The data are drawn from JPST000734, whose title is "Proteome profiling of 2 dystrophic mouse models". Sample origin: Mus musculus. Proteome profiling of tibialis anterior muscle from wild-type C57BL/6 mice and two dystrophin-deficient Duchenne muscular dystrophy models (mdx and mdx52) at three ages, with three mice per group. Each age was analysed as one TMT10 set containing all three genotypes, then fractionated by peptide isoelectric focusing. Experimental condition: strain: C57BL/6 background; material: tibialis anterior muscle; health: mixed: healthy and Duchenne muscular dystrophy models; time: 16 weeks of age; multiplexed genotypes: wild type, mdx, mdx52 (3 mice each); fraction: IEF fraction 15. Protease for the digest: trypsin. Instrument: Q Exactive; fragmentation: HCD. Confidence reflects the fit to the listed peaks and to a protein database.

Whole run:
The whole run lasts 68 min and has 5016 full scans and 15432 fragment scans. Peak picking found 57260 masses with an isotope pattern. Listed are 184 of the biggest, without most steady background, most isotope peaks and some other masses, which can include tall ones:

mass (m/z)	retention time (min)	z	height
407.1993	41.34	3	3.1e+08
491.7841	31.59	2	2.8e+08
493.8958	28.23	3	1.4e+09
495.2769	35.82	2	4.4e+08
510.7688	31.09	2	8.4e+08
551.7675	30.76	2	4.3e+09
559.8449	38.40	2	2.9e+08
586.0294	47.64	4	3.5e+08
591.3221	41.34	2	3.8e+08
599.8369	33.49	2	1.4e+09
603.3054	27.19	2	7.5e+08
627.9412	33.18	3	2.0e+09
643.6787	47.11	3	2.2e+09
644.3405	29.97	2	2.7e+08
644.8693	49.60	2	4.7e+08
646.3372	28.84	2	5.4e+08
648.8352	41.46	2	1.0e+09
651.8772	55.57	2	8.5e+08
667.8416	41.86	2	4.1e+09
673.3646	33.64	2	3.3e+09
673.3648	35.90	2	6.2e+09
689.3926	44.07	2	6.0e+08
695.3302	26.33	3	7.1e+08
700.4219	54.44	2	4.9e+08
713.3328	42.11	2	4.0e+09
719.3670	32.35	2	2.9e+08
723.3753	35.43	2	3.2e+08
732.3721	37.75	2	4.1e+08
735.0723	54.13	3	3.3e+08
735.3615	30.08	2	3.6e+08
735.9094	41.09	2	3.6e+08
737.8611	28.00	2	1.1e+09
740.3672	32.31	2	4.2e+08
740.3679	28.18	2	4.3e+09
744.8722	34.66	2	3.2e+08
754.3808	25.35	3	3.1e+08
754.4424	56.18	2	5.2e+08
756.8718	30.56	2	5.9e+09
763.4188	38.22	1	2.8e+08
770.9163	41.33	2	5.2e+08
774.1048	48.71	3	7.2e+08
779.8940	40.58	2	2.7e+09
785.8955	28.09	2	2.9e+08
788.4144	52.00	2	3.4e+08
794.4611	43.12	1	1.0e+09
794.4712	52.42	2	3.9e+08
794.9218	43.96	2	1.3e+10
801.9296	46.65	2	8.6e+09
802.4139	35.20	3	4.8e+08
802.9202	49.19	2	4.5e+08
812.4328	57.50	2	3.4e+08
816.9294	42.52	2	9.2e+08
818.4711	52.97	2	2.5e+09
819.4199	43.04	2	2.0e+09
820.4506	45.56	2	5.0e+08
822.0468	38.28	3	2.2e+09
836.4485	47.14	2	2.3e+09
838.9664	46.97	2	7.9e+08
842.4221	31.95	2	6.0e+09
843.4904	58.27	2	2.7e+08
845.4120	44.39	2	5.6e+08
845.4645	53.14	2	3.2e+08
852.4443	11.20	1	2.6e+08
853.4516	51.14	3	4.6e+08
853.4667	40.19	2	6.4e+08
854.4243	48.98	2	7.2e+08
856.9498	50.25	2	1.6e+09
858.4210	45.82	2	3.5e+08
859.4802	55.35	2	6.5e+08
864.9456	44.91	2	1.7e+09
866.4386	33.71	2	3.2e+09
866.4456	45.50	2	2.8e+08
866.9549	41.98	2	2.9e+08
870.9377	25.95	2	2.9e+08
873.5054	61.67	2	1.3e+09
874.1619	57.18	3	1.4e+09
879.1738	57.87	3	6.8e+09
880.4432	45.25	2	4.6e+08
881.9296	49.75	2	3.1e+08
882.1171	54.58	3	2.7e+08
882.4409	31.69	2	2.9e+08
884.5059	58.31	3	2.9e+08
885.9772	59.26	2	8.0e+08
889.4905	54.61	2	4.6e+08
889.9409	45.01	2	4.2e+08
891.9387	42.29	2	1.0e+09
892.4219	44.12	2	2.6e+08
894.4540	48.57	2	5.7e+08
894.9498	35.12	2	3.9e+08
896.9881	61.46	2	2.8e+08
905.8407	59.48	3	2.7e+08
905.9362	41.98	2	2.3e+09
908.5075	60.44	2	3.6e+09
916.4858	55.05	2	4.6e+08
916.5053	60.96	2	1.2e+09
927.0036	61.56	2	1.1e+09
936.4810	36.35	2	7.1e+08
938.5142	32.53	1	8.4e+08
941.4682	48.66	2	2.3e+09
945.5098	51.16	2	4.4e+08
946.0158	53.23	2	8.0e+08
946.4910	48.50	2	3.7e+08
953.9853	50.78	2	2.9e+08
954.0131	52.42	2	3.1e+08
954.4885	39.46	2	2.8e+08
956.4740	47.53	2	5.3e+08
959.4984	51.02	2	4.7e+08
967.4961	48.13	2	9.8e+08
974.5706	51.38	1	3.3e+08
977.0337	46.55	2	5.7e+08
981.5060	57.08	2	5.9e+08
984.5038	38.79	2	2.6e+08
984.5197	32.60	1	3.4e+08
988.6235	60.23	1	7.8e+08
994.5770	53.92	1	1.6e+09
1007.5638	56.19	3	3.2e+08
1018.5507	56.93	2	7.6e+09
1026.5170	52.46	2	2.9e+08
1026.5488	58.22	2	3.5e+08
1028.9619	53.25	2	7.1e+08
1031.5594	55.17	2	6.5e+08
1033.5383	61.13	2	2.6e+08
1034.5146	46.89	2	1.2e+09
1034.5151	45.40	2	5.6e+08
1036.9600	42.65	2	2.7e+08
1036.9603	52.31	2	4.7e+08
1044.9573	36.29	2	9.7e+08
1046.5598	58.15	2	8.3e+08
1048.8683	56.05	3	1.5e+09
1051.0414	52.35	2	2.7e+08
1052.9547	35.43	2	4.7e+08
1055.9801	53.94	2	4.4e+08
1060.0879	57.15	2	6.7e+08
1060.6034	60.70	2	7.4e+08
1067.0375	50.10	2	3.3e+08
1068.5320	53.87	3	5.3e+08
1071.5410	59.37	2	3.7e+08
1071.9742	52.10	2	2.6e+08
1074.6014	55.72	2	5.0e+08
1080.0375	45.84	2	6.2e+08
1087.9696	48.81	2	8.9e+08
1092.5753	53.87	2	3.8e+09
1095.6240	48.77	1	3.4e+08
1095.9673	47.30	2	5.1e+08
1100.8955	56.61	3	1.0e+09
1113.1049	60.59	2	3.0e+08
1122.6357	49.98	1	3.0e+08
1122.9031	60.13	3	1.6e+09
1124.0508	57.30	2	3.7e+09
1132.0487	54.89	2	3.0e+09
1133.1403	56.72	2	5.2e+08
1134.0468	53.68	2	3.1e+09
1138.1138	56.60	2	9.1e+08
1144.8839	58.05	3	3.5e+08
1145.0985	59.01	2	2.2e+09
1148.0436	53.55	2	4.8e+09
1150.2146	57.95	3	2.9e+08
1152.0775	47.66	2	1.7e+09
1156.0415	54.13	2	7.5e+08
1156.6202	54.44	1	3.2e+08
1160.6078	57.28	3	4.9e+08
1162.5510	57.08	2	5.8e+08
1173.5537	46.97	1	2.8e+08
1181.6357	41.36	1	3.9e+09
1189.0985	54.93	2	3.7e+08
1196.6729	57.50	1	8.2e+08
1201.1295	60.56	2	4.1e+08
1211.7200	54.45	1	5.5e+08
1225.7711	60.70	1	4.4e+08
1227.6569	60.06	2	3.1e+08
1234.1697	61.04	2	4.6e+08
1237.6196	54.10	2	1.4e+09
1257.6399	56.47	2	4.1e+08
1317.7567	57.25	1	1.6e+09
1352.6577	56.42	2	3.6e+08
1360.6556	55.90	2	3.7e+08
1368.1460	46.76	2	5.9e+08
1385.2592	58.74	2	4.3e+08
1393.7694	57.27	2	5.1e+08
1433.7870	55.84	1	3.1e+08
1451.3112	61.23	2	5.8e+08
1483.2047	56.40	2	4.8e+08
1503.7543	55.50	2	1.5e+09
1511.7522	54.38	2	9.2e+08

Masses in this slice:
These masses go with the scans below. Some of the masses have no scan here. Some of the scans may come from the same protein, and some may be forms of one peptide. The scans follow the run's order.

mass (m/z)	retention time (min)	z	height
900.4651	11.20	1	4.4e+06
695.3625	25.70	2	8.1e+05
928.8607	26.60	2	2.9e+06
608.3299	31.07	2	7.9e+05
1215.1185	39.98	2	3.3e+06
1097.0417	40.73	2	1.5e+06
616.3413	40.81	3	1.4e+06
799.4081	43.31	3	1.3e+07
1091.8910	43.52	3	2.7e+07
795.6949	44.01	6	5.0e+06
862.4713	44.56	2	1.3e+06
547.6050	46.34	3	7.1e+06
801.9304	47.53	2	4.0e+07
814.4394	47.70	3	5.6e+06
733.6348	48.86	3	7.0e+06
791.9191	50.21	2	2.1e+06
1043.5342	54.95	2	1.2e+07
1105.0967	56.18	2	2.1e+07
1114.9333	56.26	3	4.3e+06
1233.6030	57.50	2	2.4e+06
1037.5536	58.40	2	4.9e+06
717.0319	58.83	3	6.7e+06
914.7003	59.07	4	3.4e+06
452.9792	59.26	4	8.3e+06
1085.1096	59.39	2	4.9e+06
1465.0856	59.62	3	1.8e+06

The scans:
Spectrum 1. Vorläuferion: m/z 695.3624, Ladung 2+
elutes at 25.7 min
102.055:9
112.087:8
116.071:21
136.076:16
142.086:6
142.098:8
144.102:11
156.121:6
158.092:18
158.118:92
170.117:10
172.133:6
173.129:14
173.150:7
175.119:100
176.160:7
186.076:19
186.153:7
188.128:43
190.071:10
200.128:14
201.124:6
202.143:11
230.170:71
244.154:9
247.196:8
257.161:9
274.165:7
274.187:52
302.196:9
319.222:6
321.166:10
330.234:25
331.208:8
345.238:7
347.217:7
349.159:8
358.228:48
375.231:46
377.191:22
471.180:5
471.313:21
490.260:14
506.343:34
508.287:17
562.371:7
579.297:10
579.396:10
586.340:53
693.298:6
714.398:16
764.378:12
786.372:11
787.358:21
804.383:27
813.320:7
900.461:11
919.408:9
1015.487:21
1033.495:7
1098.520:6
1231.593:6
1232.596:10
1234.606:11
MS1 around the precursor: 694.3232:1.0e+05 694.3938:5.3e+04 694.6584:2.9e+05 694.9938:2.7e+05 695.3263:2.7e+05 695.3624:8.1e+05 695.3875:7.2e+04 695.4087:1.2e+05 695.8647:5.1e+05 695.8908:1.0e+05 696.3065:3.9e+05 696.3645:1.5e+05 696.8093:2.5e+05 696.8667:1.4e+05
Peptide matches:
  [+229.1629]-QLDQGEDTVR (0.99)
Source protein: Dual adapter for phosphotyrosine and 3-phosphotyrosine and 3-phosphoinositide (Dapp1, Q9QXT1)
Explained peaks: [(175.119, "y1"), (230.170, "intact tag"), (586.340, "b3"), (274.187, "y2"), (358.228, "b1"), (375.231, "y3"), (804.383, "y7"), (330.234, "a1"), (471.313, "b2"), (1015.487, "b7"), (787.358, "y7-NH3"), (158.092, "y1-NH3"), (714.398, "b4"), (173.129, "int. TV-CO"), (490.260, "y4"), (900.461, "b6"), (786.372, "y7-H2O"), (257.161, "y2-NH3"), (919.408, "y8"), (102.055, "immonium E"), (112.087, "immonium R-NH3"), (1098.520, "b8-H2O"), (201.124, "int. TV")]

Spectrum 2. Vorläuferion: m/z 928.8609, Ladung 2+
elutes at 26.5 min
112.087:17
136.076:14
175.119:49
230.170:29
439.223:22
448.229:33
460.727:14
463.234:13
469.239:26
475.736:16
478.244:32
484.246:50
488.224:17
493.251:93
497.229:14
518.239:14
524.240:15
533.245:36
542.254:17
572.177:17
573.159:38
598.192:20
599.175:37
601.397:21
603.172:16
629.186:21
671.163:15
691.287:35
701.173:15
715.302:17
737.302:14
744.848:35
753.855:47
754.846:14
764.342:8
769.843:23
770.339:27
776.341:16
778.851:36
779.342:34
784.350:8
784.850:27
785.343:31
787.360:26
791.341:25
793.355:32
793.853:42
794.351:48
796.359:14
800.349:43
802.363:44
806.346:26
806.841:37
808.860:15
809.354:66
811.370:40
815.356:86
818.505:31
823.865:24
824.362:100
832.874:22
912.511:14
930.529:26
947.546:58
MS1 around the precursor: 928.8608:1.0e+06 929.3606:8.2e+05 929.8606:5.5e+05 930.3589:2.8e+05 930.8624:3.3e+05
Peptide matches: unidentified

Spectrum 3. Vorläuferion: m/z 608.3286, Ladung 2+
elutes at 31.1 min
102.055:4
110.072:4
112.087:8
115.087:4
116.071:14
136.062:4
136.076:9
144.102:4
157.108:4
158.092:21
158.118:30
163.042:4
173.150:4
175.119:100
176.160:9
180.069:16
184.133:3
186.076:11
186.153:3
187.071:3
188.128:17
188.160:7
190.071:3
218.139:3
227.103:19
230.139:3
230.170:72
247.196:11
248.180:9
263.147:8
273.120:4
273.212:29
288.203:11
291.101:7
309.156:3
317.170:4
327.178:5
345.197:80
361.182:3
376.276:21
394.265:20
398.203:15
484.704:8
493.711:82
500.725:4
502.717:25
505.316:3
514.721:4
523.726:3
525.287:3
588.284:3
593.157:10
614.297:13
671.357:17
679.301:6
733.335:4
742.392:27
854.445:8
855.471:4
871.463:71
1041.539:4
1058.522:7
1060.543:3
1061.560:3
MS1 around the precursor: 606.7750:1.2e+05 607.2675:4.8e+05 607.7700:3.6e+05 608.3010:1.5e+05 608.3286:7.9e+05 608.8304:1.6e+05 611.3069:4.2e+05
Peptide matches:
  [+229.1629]-DPTQAIADR (0.95)
Source protein: Retinoblastoma-like protein 2 (Rbl2, Q64700)
Explained peaks: [(175.119, "y1"), (345.197, "b1"), (230.170, "intact tag"), (871.463, "y8"), (742.392, "b5"), (158.092, "y1-NH3"), (671.357, "b4"), (398.203, "int. PTQA"), (112.087, "immonium R-NH3"), (273.120, "y2-NH3"), (855.471, "b6"), (157.108, "y1-H2O"), (1041.539, "b8"), (361.182, "y3"), (525.287, "b3-H2O")]

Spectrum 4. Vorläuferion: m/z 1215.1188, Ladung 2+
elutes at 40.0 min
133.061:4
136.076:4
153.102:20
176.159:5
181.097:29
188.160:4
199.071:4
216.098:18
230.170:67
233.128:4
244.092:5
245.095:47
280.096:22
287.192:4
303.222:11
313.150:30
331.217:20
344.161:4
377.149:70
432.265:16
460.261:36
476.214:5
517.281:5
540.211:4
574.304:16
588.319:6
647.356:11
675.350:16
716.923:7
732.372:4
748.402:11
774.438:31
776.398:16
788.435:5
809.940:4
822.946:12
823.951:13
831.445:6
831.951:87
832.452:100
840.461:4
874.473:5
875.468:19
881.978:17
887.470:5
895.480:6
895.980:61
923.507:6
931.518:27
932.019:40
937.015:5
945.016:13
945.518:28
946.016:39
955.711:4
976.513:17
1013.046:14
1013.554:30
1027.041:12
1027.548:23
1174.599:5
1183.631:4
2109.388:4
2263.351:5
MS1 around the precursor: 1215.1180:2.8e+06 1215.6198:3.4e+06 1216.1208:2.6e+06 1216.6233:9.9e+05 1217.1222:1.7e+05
Peptide matches:
  [+229.1629]-TEGGTTVTVK[+229.1629]DDQVYPM[+15.9949]N (0.98)
Source protein: Myosin-1 (Myh1, Q5SX40)
Explained peaks: [(832.452, "b12(2+)+i"), (831.951, "b12(2+)"), (377.149, "y3"), (230.170, "intact tag"), (895.980, "b13(2+)"), (245.095, "int. PM[+15.9949]"), (946.016, "b14(2+)+i"), (460.261, "b2"), (774.438, "b11(2+)"), (313.150, "y3-CH4SO"), (945.518, "b14(2+)"), (1027.548, "b15(2+)+i"), (280.096, "y2"), (331.217, "b1"), (875.468, "b7"), (216.098, "y2-CH4SO"), (976.513, "b8"), (432.265, "a2"), (574.304, "b4"), (776.398, "b6"), (675.350, "b5"), (1027.041, "b15(2+)"), (822.946, "b12-H2O(2+)"), (303.222, "a1"), (647.356, "a5"), (748.402, "a6"), (716.923, "b10(2+)"), (588.319, "int. K[+229.1629]DD"), (476.214, "y4-CH4SO"), (244.092, "int. DQ"), (887.470, "b13-NH3(2+)"), (517.281, "b3"), (133.061, "y1"), (136.076, "immonium Y"), (540.211, "y4")]

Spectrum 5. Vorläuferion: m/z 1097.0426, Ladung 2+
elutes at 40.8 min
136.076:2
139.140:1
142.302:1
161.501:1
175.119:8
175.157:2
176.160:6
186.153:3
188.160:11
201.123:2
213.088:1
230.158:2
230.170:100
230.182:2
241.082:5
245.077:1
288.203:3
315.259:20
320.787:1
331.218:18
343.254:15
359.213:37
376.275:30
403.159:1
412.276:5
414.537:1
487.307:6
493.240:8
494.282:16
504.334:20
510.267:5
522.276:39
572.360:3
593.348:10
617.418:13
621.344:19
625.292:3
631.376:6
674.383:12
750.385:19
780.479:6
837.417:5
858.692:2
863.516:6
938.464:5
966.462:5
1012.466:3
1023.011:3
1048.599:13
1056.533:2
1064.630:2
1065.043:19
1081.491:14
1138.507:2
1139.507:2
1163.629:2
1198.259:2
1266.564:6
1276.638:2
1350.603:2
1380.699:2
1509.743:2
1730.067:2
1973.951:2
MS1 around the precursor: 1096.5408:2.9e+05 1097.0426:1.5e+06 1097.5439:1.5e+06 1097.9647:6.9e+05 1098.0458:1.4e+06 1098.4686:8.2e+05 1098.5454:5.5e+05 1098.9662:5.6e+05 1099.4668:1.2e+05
Peptide matches:
  [+229.1629]-EYVESEN[+0.9840]GQM[+15.9949]YIQK[+229.1629] (0.99)
Source protein: Protein kinase C theta type (Prkcq, Q02111)
Explained peaks: [(230.170, "intact tag"), (522.276, "b2"), (359.213, "b1"), (376.275, "y1"), (504.334, "y2"), (750.385, "b4"), (621.344, "b3"), (1065.043, "precursor-CH4SO(2+)"), (331.218, "a1"), (494.282, "a2"), (1081.491, "b7"), (617.418, "y3"), (1048.599, "y7-CH4SO"), (593.348, "a3"), (863.516, "y5-CH4SO"), (487.307, "y2-NH3"), (1266.564, "b9"), (780.479, "y4"), (837.417, "b5"), (966.462, "b6"), (938.464, "a6"), (136.076, "immonium Y"), (1163.629, "y8-CH4SO"), (1139.507, "b8+i"), (1138.507, "b8"), (245.077, "int. EN[+0.9840]")]

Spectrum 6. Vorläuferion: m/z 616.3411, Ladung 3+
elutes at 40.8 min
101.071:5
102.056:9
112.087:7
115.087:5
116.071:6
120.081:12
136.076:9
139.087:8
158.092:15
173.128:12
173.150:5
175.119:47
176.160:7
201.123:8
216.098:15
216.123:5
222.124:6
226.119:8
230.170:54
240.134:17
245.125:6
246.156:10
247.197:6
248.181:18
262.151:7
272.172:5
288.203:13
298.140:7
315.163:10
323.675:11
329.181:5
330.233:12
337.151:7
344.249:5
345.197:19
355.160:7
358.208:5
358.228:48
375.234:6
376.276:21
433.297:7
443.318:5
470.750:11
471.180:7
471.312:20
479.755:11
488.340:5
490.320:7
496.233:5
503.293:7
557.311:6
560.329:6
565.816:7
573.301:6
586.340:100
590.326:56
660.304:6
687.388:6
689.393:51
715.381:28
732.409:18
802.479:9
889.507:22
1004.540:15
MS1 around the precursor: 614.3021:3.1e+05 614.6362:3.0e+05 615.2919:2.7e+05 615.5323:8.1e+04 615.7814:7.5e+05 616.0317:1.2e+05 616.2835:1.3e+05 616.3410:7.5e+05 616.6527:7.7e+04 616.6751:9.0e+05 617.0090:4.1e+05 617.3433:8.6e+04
Peptide matches:
  QLDEK[+229.1629]DSLVSQLSR (0.99)
Source protein: Myosin-1 (Myh1, Q5SX40)
Explained peaks: [(590.326, "y5"), (230.170, "intact tag"), (689.393, "y6"), (175.119, "y1"), (889.507, "y8"), (345.197, "y6(2+)"), (158.092, "y1-NH3"), (1004.540, "y9"), (479.755, "b6(2+)"), (470.750, "b6-H2O(2+)"), (102.056, "immonium E"), (802.479, "y7"), (262.151, "y2"), (112.087, "immonium R-NH3"), (503.293, "y4"), (245.125, "y2-NH3"), (375.234, "y3"), (573.301, "y5-NH3"), (358.208, "y3-NH3"), (329.181, "a3"), (101.071, "a1")]

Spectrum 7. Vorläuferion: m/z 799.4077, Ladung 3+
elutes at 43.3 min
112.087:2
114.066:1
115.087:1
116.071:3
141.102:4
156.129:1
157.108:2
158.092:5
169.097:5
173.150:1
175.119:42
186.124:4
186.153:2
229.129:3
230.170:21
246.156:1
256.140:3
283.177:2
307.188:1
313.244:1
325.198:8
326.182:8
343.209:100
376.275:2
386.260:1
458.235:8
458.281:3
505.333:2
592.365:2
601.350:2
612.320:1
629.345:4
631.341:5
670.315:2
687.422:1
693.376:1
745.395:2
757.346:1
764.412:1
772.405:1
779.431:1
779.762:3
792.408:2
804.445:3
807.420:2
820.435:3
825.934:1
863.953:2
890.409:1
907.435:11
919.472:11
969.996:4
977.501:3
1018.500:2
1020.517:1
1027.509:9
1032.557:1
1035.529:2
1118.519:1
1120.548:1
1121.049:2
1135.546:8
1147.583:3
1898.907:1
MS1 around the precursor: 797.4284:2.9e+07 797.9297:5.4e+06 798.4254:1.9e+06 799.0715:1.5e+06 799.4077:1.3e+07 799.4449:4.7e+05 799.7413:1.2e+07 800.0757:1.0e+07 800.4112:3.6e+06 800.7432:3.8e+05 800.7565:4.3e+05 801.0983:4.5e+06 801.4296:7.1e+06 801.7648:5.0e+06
Peptide matches:
  [+229.1629]-NGK[+100.0160]YDLDFK[+229.1629]SPDDPAR (0.70)
Source protein: Beta-enolase (Eno3, P21550), if the peptide is right
Explained peaks: [(343.209, "y3"), (175.119, "y1"), (230.170, "intact tag"), (907.435, "b5"), (1027.509, "b13(2+)"), (326.182, "y3-NH3"), (1135.546, "b7"), (458.235, "y4"), (325.198, "y3-H2O"), (631.341, "y9(2+)"), (158.092, "y1-NH3"), (169.097, "int. PA"), (969.996, "b12(2+)"), (629.345, "b3"), (141.102, "int. PA-CO"), (229.129, "y2-NH3"), (820.435, "b9(2+)"), (112.087, "immonium R-NH3"), (505.333, "int. FK[+229.1629]"), (745.395, "y11(2+)"), (792.408, "b4"), (601.350, "a3"), (670.315, "y6"), (592.365, "int. FK[+229.1629]S"), (157.108, "y1-H2O"), (1018.500, "b13-H2O(2+)"), (863.953, "b10(2+)"), (246.156, "y2"), (612.320, "b3-NH3"), (890.409, "b5-NH3"), (757.346, "y7"), (764.412, "a4"), (1118.519, "b7-NH3"), (1020.517, "b6")]

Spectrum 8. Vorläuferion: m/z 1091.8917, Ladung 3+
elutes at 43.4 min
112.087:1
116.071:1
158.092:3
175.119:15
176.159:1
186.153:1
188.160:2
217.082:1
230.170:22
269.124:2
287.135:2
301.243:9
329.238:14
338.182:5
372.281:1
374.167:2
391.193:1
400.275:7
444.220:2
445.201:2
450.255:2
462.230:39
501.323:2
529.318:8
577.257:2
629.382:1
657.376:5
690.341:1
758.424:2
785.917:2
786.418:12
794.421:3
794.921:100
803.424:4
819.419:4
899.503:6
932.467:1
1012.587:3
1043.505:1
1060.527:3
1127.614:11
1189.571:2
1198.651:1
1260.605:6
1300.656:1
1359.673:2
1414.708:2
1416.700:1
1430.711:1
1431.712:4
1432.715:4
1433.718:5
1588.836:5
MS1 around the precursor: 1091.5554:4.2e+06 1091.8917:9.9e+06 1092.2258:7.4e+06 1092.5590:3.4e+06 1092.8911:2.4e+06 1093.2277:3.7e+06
Peptide matches:
  [+229.1629]-QVEAELIDK[+100.0160]LDSM[+15.9949]VSEGK[+229.1629]GDESYR selected as M+1 (0.40)
Source protein: Dedicator of cytokinesis protein 3 (Dock3, Q8CIQ7), if the peptide is right
Explained peaks: [(230.170, "intact tag"), (175.119, "y1"), (786.418, "b5"), (1127.614, "b8"), (899.503, "b6"), (338.182, "y2"), (657.376, "b4"), (1012.587, "b7"), (158.092, "y1-NH3"), (758.424, "a5"), (112.087, "immonium R-NH3"), (629.382, "a4")]

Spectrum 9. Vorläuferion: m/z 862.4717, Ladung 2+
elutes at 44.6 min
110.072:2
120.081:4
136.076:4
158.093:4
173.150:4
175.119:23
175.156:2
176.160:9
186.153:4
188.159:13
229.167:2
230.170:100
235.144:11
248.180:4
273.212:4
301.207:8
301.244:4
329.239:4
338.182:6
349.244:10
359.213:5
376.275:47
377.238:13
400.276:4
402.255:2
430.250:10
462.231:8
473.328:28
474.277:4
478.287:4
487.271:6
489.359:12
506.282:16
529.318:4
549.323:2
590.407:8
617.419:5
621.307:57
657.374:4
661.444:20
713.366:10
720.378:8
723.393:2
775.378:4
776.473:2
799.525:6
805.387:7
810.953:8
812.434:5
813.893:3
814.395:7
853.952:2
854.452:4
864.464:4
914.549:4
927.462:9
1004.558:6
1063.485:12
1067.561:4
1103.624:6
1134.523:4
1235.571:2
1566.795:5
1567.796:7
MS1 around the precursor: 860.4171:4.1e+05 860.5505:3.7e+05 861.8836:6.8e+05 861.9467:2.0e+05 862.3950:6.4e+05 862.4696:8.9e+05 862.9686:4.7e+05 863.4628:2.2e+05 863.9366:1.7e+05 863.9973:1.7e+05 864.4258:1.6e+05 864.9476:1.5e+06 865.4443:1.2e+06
Peptide matches:
  [+229.1629]-FEDVGGNDATLK[+229.1629] (0.90)
Source protein: Nuclear valosin-containing protein-like (Nvl, Q9DBY8)
Explained peaks: [(230.170, "intact tag"), (621.307, "b3"), (376.275, "y1"), (661.444, "y4"), (506.282, "b2"), (377.238, "b1"), (489.359, "y2"), (1063.485, "b8"), (349.244, "a1"), (720.378, "b4"), (590.407, "y3"), (1004.558, "y8"), (1103.624, "y9"), (478.287, "a2"), (1134.523, "b9"), (854.452, "precursor-NH3(2+)+i"), (120.081, "immonium F"), (1235.571, "b10"), (776.473, "y5"), (853.952, "precursor-NH3(2+)")]

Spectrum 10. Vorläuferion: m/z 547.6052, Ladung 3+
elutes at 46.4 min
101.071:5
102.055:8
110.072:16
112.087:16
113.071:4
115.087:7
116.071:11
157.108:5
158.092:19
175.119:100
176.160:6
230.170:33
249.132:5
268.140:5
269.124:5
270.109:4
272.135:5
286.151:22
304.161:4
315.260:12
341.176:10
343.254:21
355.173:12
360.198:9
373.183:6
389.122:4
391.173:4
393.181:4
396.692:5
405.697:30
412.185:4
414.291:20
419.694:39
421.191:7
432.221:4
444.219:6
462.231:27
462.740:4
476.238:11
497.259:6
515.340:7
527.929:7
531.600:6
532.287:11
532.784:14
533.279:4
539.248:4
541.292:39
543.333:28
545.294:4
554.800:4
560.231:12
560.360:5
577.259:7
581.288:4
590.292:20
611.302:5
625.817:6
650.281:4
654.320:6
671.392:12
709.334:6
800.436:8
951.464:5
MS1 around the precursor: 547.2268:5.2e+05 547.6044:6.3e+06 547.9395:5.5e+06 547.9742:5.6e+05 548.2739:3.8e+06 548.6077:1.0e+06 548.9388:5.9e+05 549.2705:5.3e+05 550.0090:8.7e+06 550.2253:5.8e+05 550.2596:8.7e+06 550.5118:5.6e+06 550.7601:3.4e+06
Peptide matches: no peptide assigned

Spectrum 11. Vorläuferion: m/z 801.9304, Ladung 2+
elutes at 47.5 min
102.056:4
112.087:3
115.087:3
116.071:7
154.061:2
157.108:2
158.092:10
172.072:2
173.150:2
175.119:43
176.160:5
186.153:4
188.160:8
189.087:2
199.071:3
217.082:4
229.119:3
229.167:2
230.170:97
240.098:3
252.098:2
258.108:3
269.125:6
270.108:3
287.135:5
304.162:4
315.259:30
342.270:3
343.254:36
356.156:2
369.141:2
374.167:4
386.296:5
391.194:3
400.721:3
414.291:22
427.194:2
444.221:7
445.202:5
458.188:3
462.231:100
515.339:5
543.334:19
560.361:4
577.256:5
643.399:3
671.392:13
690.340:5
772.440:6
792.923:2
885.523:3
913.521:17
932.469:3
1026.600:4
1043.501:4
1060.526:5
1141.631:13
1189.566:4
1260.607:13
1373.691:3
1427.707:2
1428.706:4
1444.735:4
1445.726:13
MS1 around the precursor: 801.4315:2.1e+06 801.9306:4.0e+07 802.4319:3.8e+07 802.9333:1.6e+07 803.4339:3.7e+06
Peptide matches:
  [+229.1629]-IAEQELLDASER (0.99)
Source protein: Myosin-1 (Myh1, Q5SX40) (or a close relative)
Explained peaks: [(462.231, "y4"), (230.170, "intact tag"), (175.119, "y1"), (343.254, "b1"), (315.259, "a1"), (414.291, "b2"), (543.334, "b3"), (913.521, "b6"), (1141.631, "b8"), (671.392, "b4"), (1260.607, "y11"), (158.092, "y1-NH3"), (444.221, "y4-H2O"), (1060.526, "y9"), (287.135, "y2-NH3"), (386.296, "a2"), (577.256, "y5"), (515.339, "a3"), (445.202, "y4-NH3"), (690.340, "y6"), (1026.600, "b7"), (217.082, "int. SE"), (374.167, "y3-NH3"), (304.162, "y2"), (1189.566, "y10"), (1043.501, "y9-NH3"), (102.056, "immonium E"), (391.194, "y3"), (229.119, "int. LD"), (199.071, "int. SE-H2O"), (112.087, "immonium R-NH3"), (885.523, "a6"), (258.108, "int. EQ"), (458.188, "int. AEQE"), (643.399, "a4"), (240.098, "int. EQ-H2O"), (932.469, "y8"), (792.923, "precursor-H2O(2+)"), (157.108, "y1-H2O"), (189.087, "int. SE-CO")]

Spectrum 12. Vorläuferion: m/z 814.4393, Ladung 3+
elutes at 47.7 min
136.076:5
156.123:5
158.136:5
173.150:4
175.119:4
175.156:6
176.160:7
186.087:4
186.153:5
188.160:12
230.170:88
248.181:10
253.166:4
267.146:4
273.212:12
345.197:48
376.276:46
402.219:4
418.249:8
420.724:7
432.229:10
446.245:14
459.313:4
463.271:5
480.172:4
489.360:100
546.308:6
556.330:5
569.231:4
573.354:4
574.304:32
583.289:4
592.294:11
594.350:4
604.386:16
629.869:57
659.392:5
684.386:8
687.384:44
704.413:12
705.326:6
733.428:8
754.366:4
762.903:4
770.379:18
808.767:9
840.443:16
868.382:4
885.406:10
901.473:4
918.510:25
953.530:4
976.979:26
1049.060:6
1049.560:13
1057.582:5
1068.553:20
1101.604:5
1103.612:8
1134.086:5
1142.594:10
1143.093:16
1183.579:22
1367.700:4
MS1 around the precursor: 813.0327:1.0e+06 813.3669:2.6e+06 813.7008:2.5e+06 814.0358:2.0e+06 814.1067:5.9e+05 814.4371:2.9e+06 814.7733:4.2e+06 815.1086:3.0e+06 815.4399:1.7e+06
Peptide matches:
  [+229.1629]-DTQLH[+15.9949]LDDALRGQEDLK[+229.1629] (0.75)
Source protein: Myosin-1 (Myh1, Q5SX40) (or a close relative), if the peptide is right
Explained peaks: [(489.360, "y2"), (230.170, "intact tag"), (629.869, "y9(2+)"), (345.197, "b1"), (376.276, "y1"), (687.384, "b4"), (574.304, "b3"), (976.979, "b15(2+)"), (918.510, "y6"), (1183.579, "b8"), (1068.553, "b7"), (604.386, "y3"), (840.443, "b5"), (446.245, "b2"), (1049.560, "y16(2+)+i"), (592.294, "b8(2+)"), (808.767, "precursor-NH3(3+)"), (733.428, "y4"), (418.249, "a2"), (420.724, "b5(2+)"), (1049.060, "y16(2+)"), (546.308, "a3"), (659.392, "a4"), (1057.582, "y7-NH3"), (583.289, "b8-H2O(2+)"), (953.530, "b6"), (594.350, "y8(2+)"), (186.087, "int. GQ"), (267.146, "int. LH[+15.9949]"), (1367.700, "b10")]

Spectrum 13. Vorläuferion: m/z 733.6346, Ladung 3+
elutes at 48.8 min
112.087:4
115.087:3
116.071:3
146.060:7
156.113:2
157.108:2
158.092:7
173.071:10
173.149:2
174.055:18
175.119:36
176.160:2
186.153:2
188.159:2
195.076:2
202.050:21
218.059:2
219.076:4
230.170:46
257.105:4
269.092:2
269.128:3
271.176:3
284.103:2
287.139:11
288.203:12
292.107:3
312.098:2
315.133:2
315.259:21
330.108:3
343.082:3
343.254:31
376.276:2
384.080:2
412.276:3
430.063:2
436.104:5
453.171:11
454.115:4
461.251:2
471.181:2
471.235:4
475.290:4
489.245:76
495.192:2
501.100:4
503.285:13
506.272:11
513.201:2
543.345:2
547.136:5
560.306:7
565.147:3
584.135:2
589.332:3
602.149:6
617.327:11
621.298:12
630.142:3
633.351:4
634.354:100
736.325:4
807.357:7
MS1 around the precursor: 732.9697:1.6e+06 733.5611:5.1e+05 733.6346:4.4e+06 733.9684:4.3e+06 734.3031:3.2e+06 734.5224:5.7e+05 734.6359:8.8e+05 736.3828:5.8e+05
Peptide matches: unidentified

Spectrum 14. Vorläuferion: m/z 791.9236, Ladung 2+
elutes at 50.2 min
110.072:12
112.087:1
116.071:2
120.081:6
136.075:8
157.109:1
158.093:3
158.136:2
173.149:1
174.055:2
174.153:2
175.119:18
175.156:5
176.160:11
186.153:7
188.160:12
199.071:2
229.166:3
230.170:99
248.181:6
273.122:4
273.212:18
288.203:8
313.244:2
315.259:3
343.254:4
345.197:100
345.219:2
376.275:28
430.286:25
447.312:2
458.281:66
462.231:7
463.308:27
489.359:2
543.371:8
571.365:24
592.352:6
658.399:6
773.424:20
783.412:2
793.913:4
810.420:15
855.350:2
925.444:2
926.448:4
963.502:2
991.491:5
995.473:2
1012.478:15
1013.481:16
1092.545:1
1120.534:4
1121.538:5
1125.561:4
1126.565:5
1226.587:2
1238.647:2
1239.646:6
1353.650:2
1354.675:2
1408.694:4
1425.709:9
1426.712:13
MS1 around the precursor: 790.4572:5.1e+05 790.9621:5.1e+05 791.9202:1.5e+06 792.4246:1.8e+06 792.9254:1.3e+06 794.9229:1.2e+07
Peptide matches:
  [+229.1629]-DLISDW[+31.9898]ESK[+229.1629] (0.90)
Source protein: Microtubule-actin cross-linking factor 1, isoforms 1/2/3/4 (Macf1, Q9QXZ0)
Explained peaks: [(345.197, "b1"), (230.170, "intact tag"), (458.281, "b2"), (376.275, "y1"), (463.308, "y2"), (430.286, "a2"), (571.365, "b3"), (773.424, "b5"), (1013.481, "y6+i"), (1012.478, "y6"), (810.420, "y4"), (543.371, "a3"), (658.399, "b4"), (592.352, "y3"), (1121.538, "b7+i"), (1126.565, "y7+i"), (991.491, "b6"), (1125.561, "y7"), (1120.534, "b7"), (925.444, "y5"), (1238.647, "y8"), (963.502, "a6"), (783.412, "precursor-NH3(2+)"), (1092.545, "a7")]

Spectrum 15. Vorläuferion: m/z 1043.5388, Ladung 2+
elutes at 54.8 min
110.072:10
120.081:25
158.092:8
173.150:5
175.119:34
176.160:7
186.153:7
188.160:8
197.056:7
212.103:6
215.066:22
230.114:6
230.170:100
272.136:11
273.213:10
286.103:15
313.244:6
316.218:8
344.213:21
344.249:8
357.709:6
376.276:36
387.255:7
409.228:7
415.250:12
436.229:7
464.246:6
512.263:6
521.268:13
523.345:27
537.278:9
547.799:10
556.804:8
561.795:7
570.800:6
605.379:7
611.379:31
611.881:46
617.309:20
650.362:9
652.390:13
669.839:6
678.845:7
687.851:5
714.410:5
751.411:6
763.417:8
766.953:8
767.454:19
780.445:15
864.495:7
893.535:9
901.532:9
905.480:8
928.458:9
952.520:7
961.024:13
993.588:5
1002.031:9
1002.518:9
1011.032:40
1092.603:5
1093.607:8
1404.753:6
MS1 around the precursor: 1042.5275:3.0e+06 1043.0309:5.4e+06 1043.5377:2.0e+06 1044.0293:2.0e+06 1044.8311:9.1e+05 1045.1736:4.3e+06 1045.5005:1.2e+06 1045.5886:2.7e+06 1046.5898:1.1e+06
Peptide matches:
  [+229.1629]-NASDM[+15.9949]IDK[+100.0160]LTLTFNR selected as M+2 (0.90)
Source protein: ATP synthase F(1) complex subunit gamma, mitochondrial (Atp5f1c, Q91VR2)
Explained peaks: [(230.170, "intact tag"), (175.119, "y1"), (120.081, "immonium F"), (344.213, "b1"), (617.309, "b4"), (415.250, "b2"), (272.136, "y2-NH3"), (650.362, "y5"), (928.458, "b7-CH4SO"), (537.278, "y4"), (1093.607, "y8+i"), (158.092, "y1-NH3"), (316.218, "a1"), (864.495, "y7"), (436.229, "y3"), (387.255, "a2"), (751.411, "y6"), (1092.603, "y8")]

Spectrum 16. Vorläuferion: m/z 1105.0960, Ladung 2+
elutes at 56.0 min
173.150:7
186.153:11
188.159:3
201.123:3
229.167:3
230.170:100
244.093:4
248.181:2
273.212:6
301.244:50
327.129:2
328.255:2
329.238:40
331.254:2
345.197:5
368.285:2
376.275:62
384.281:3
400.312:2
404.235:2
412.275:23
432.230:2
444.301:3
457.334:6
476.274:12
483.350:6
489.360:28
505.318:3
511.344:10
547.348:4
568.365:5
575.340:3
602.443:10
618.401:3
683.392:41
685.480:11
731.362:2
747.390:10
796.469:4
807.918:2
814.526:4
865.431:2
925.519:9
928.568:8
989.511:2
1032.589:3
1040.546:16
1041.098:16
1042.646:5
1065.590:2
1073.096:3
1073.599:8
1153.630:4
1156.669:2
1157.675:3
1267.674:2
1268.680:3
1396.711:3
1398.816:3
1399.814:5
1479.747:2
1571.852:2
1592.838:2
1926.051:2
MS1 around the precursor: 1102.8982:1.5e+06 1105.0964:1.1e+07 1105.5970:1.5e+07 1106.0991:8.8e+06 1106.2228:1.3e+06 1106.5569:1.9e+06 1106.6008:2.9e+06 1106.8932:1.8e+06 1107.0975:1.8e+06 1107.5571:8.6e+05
Peptide matches:
  [+229.1629]-VM[+15.9949]VGDLEDINEM[+15.9949]IIK[+229.1629] (0.99)
Source protein: Dystrophin (Dmd, P11531)
Explained peaks: [(230.170, "intact tag"), (376.275, "y1"), (301.244, "a1"), (683.392, "b5-CH4SO"), (329.238, "b1"), (489.360, "y2"), (412.275, "b2-CH4SO"), (1040.546, "b8-CH4SO"), (476.274, "b2"), (685.480, "y4-CH4SO"), (511.344, "b3-CH4SO"), (747.390, "b5"), (602.443, "y3"), (925.519, "b7-CH4SO"), (928.568, "y6-CH4SO"), (568.365, "b4-CH4SO"), (547.348, "a3"), (1153.630, "b9-CH4SO"), (814.526, "y5-CH4SO"), (575.340, "b3"), (1073.096, "precursor-CH4SO(2+)"), (1396.711, "b11-CH4SO"), (1157.675, "y8-CH4SO+i"), (1268.680, "b10-CH4SO+i"), (989.511, "b7"), (1156.669, "y8-CH4SO"), (1267.674, "b10-CH4SO")]

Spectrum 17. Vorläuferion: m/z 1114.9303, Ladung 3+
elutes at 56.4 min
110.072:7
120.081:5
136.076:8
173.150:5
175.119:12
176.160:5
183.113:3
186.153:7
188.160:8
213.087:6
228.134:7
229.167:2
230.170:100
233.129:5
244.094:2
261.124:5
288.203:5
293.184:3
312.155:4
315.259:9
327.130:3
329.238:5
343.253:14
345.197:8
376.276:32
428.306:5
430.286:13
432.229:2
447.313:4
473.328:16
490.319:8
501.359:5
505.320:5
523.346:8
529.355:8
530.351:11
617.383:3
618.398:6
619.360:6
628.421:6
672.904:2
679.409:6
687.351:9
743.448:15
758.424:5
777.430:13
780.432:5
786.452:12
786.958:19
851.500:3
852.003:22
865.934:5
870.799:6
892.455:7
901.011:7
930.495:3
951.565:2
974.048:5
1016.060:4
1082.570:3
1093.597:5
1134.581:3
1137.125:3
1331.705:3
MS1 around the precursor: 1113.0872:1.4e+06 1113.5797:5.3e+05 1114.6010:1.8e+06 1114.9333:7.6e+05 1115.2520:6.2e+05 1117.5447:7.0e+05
Peptide matches:
  [+229.1629]-LSVVDQEK[+229.1629]VDK[+100.0160]FM[+15.9949]IELDGTENK[+229.1629] selected as M+2 (0.90)
Source protein: Beta-enolase (Eno3, P21550)
Explained peaks: [(230.170, "intact tag"), (376.276, "y1"), (786.958, "b10(2+)+i"), (743.448, "b5"), (343.253, "b1"), (777.430, "y5"), (430.286, "b2"), (786.452, "b10(2+)"), (315.259, "a1"), (490.319, "y2"), (529.355, "b3"), (892.455, "y6"), (619.360, "y3"), (679.409, "b8(2+)"), (628.421, "b4"), (974.048, "b12(2+)"), (120.081, "immonium F"), (501.359, "a3"), (1134.581, "y8")]

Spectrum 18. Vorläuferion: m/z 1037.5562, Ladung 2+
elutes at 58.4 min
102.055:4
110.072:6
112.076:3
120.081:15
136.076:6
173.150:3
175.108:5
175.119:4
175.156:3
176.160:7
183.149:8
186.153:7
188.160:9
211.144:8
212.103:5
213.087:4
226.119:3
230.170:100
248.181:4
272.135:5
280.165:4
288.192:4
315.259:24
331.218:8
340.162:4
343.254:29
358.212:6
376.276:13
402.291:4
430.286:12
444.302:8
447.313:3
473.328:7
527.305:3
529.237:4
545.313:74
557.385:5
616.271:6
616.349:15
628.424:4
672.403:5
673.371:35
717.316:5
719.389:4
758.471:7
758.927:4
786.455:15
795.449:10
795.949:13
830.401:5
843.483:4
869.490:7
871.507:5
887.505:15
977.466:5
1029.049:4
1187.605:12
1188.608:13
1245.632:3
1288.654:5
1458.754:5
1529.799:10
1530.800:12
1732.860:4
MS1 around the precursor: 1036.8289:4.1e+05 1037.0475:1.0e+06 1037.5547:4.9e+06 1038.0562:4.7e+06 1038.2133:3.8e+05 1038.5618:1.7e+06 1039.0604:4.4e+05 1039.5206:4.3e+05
Peptide matches:
  [+229.1629]-LSDAGITPLFLTSQED[-18.0106]R (0.90)
Source protein: Collagen alpha-3(VI) chain (Col6a3, E9PWQ3)
Explained peaks: [(230.170, "intact tag"), (545.313, "b3"), (673.371, "b5"), (343.254, "b1"), (315.259, "a1"), (120.081, "immonium F"), (786.455, "b6"), (616.349, "b4"), (887.505, "b7"), (1188.608, "y10+i"), (1187.605, "y10"), (430.286, "b2"), (1530.800, "y14+i"), (1529.799, "y14"), (211.144, "int. PL"), (183.149, "int. PL-CO"), (869.490, "b7-H2O"), (616.271, "y5"), (358.212, "int. PLF"), (272.135, "y2"), (1288.654, "y11"), (977.466, "y8"), (717.316, "y6"), (1458.754, "y13"), (830.401, "y7"), (175.119, "y1"), (1029.049, "precursor-NH3(2+)"), (102.055, "immonium E"), (402.291, "a2"), (529.237, "y4"), (527.305, "b3-H2O")]

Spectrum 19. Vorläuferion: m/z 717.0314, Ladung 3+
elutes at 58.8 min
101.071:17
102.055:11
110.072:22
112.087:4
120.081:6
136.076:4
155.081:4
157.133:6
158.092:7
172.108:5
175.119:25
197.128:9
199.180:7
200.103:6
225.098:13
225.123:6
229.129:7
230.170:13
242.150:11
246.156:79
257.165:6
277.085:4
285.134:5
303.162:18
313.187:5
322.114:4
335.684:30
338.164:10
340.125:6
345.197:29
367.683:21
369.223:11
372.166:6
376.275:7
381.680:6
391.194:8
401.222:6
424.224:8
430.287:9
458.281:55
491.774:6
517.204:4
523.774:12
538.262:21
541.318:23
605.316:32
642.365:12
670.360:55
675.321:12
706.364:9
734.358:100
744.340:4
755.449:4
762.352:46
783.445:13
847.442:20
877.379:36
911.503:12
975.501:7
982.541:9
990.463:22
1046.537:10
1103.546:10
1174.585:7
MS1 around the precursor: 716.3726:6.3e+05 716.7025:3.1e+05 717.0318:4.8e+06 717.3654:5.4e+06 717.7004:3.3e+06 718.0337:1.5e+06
Peptide matches: no reliable match

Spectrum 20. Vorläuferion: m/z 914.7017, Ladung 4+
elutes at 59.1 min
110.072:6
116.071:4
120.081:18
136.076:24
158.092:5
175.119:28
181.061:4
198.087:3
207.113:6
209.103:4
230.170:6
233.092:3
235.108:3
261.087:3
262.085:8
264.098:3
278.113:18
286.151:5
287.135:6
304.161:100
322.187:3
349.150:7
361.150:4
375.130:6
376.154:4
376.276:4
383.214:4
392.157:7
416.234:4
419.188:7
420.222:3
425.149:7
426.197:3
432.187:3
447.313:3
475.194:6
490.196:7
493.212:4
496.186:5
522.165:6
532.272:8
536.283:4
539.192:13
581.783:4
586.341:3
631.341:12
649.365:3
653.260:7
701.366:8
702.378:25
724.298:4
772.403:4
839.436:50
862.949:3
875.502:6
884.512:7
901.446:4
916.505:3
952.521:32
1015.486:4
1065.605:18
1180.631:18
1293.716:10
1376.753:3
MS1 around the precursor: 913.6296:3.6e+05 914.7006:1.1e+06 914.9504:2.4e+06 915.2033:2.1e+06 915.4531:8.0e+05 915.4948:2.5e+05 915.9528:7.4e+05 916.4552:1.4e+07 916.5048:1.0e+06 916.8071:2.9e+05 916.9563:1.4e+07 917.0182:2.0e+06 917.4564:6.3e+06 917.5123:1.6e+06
Peptide matches:
  [+229.1629]-DLQDAENFFQFQGDADDLK[+229.1629]AW[+3.9949]LQDAHR (0.30)
Source protein: Spectrin beta chain, erythrocytic (Sptb, P15508), if the peptide is right
Explained peaks: [(175.119, "y1"), (120.081, "immonium F"), (701.366, "b4"), (110.072, "immonium H"), (230.170, "intact tag"), (158.092, "y1-NH3"), (901.446, "b6"), (1015.486, "b7"), (772.403, "b5"), (383.214, "y3"), (586.341, "b3")]

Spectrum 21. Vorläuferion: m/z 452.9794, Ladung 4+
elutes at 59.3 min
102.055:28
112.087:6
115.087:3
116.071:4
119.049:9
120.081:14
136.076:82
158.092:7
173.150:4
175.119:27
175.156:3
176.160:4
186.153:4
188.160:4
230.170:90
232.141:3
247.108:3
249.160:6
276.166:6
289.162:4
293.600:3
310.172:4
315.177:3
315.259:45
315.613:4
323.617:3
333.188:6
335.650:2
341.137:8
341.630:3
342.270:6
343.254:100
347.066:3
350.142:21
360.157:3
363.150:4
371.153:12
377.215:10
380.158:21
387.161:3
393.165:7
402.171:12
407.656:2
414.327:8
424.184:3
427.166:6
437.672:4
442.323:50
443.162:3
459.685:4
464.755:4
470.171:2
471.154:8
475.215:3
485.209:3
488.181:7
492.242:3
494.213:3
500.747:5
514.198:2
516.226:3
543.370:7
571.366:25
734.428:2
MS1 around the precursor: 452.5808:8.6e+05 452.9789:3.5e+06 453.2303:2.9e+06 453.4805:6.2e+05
Peptide matches:
  [+229.1629]-IVEYLDIGFDTTR with a calcium ion in place of two protons (+37.947 Da); the site is not settled (0.90)
Source protein: Collagen alpha-3(VI) chain (Col6a3, E9PWQ3)
Explained peaks: [(343.254, "b1"), (230.170, "intact tag"), (136.076, "immonium Y"), (442.323, "b2"), (315.259, "a1"), (102.055, "immonium E"), (175.119, "y1"), (571.366, "b3"), (120.081, "immonium F"), (377.215, "y3"), (471.154, "int. IGFD[+37.9469]"), (414.327, "a2"), (543.370, "a3"), (158.092, "y1-NH3"), (276.166, "y2"), (112.087, "immonium R-NH3"), (424.184, "y7(2+)"), (734.428, "b4")]

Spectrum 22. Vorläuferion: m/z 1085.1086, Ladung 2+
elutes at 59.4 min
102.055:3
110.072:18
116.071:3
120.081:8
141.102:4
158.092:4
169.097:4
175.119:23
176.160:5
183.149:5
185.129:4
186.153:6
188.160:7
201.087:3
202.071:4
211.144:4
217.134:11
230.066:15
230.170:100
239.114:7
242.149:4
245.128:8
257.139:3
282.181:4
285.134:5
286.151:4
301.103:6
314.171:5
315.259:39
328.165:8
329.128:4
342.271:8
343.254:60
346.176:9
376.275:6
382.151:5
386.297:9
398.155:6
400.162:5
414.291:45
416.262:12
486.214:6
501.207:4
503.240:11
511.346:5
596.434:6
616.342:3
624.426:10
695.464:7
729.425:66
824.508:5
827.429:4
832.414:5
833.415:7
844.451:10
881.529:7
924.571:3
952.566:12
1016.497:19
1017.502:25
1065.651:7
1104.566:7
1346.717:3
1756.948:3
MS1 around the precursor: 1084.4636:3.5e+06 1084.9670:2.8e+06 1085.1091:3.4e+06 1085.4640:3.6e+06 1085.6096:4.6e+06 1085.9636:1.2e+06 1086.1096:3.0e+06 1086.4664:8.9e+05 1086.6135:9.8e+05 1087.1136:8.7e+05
Peptide matches:
  [+229.1629]-IAPLAEGALPYN[+0.9840]LAELQR (0.99)
Source protein: Electrogenic aspartate/glutamate antiporter SLC25A12, mitochondrial (Slc25a12, Q8BH59)
Explained peaks: [(230.170, "intact tag"), (729.425, "y6"), (343.254, "b1"), (414.291, "b2"), (315.259, "a1"), (175.119, "y1"), (952.566, "b8"), (416.262, "y3"), (624.426, "b4"), (844.451, "y7"), (386.297, "a2"), (695.464, "b5"), (1104.566, "y9"), (881.529, "b7"), (1065.651, "b9"), (596.434, "a4"), (824.508, "b6"), (183.149, "int. PL-CO"), (314.171, "int. LAE"), (511.346, "b3"), (282.181, "int. APL"), (286.151, "y2-NH3"), (169.097, "int. AP"), (185.129, "int. LA"), (158.092, "y1-NH3"), (211.144, "int. PL"), (141.102, "int. AP-CO"), (242.149, "int. LQ"), (827.429, "y7-NH3"), (102.055, "immonium E"), (924.571, "a8"), (201.087, "int. AE"), (616.342, "y5")]

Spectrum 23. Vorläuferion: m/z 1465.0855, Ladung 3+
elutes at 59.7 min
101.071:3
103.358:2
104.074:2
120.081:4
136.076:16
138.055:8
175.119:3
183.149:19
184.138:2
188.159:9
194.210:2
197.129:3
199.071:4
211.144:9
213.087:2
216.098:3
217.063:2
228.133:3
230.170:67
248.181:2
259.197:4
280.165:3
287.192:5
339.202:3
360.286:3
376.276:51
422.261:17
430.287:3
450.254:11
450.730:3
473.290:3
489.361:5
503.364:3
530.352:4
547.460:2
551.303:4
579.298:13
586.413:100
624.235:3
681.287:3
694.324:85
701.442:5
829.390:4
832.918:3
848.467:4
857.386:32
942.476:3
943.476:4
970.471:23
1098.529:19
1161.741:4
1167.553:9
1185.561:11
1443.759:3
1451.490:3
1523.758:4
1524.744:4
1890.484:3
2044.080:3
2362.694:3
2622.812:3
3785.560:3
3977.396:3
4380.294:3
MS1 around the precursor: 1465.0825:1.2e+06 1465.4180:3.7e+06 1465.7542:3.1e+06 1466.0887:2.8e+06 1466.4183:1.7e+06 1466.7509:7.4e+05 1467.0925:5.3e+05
Peptide matches:
  [+229.1629]-GYEDYLQSPLQPLM[+15.9949]DNLESQTYEVFEK[+229.1629]DPIK[+229.1629] (0.90)
Source protein: Protein arginine N-methyltransferase 5 (Prmt5, Q8CIG8)
Explained peaks: [(586.413, "y3"), (694.324, "b4"), (230.170, "intact tag"), (376.276, "y1"), (857.386, "b5"), (970.471, "b6"), (183.149, "int. PL-CO"), (1098.529, "b7"), (422.261, "a2"), (136.076, "immonium Y"), (579.298, "b3"), (1185.561, "b8"), (450.254, "b2"), (211.144, "int. PL"), (1167.553, "b8-H2O"), (287.192, "b1"), (489.361, "y2"), (701.442, "y4"), (259.197, "a1"), (551.303, "a3"), (120.081, "immonium F"), (829.390, "a5"), (1523.758, "b11"), (101.071, "immonium Q"), (473.290, "int. K[+229.1629]D"), (339.202, "int. PLQ"), (942.476, "a6"), (1443.759, "precursor-CH4SO(3+)"), (228.133, "int. NL"), (216.098, "int. QS"), (213.087, "int. DP")]

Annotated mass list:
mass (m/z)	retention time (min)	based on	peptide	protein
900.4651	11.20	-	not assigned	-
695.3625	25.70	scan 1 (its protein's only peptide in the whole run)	[+229.1629]-QLDQGEDTVR	Dapp1 (rests on one peptide)
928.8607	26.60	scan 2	not assigned	-
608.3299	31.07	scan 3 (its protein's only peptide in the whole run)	[+229.1629]-DPTQAIADR	Rbl2 (rests on one peptide)
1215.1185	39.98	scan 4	[+229.1629]-TEGGTTVTVK[+229.1629]DDQVYPM[+15.9949]N	Myh1
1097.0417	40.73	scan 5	[+229.1629]-EYVESEN[+0.9840]GQM[+15.9949]YIQK[+229.1629]	Prkcq
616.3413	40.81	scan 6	QLDEK[+229.1629]DSLVSQLSR	Myh1
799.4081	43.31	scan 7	[+229.1629]-NGK[+100.0160]YDLDFK[+229.1629]SPDDPAR (uncertain)	Eno3, if the peptide is right
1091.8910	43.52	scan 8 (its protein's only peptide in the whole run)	[+229.1629]-QVEAELIDK[+100.0160]LDSM[+15.9949]VSEGK[+229.1629]GDESYR selected as M+1 (only a guess)	Dock3, if the peptide is right (rests on one peptide)
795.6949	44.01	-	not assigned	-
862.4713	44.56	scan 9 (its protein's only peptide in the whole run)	[+229.1629]-FEDVGGNDATLK[+229.1629]	Nvl (rests on one peptide)
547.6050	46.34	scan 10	not assigned	-
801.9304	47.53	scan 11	[+229.1629]-IAEQELLDASER	Myh1 (or a close relative)
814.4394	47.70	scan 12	[+229.1629]-DTQLH[+15.9949]LDDALRGQEDLK[+229.1629] (uncertain)	Myh1 (or a close relative), if the peptide is right
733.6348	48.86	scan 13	not assigned	-
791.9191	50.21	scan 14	[+229.1629]-DLISDW[+31.9898]ESK[+229.1629]	Macf1
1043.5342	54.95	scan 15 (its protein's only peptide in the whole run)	[+229.1629]-NASDM[+15.9949]IDK[+100.0160]LTLTFNR selected as M+2	Atp5f1c (rests on one peptide)
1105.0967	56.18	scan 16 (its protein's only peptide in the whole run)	[+229.1629]-VM[+15.9949]VGDLEDINEM[+15.9949]IIK[+229.1629]	Dmd (rests on one peptide)
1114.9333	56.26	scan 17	[+229.1629]-LSVVDQEK[+229.1629]VDK[+100.0160]FM[+15.9949]IELDGTENK[+229.1629] selected as M+2	Eno3
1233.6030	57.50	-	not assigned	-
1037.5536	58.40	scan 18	[+229.1629]-LSDAGITPLFLTSQED[-18.0106]R	Col6a3
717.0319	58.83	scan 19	not assigned	-
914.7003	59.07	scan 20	[+229.1629]-DLQDAENFFQFQGDADDLK[+229.1629]AW[+3.9949]LQDAHR (only a guess)	Sptb, if the peptide is right
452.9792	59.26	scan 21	[+229.1629]-IVEYLDIGFDTTR plus a calcium ion in place of two protons (+37.947 Da), site not determined	Col6a3
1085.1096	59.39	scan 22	[+229.1629]-IAPLAEGALPYN[+0.9840]LAELQR	Slc25a12
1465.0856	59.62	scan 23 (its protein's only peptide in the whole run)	[+229.1629]-GYEDYLQSPLQPLM[+15.9949]DNLESQTYEVFEK[+229.1629]DPIK[+229.1629]	Prmt5 (rests on one peptide)

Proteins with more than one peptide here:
- Scans 4, 6 and 11: 3 peptides of Myosin-1 (Myh1, Q5SX40). These scans cover residues 64-81, 1297-1310 and 1708-1719 of its 1942 residues. 1 of the peptides could also come from a close relative. Scan 12 may belong here too.
- Scans 18 and 21: 2 peptides of Collagen alpha-3(VI) chain (Col6a3, E9PWQ3). These scans cover residues 1255-1267 and 2530-2546 of its 3284 residues.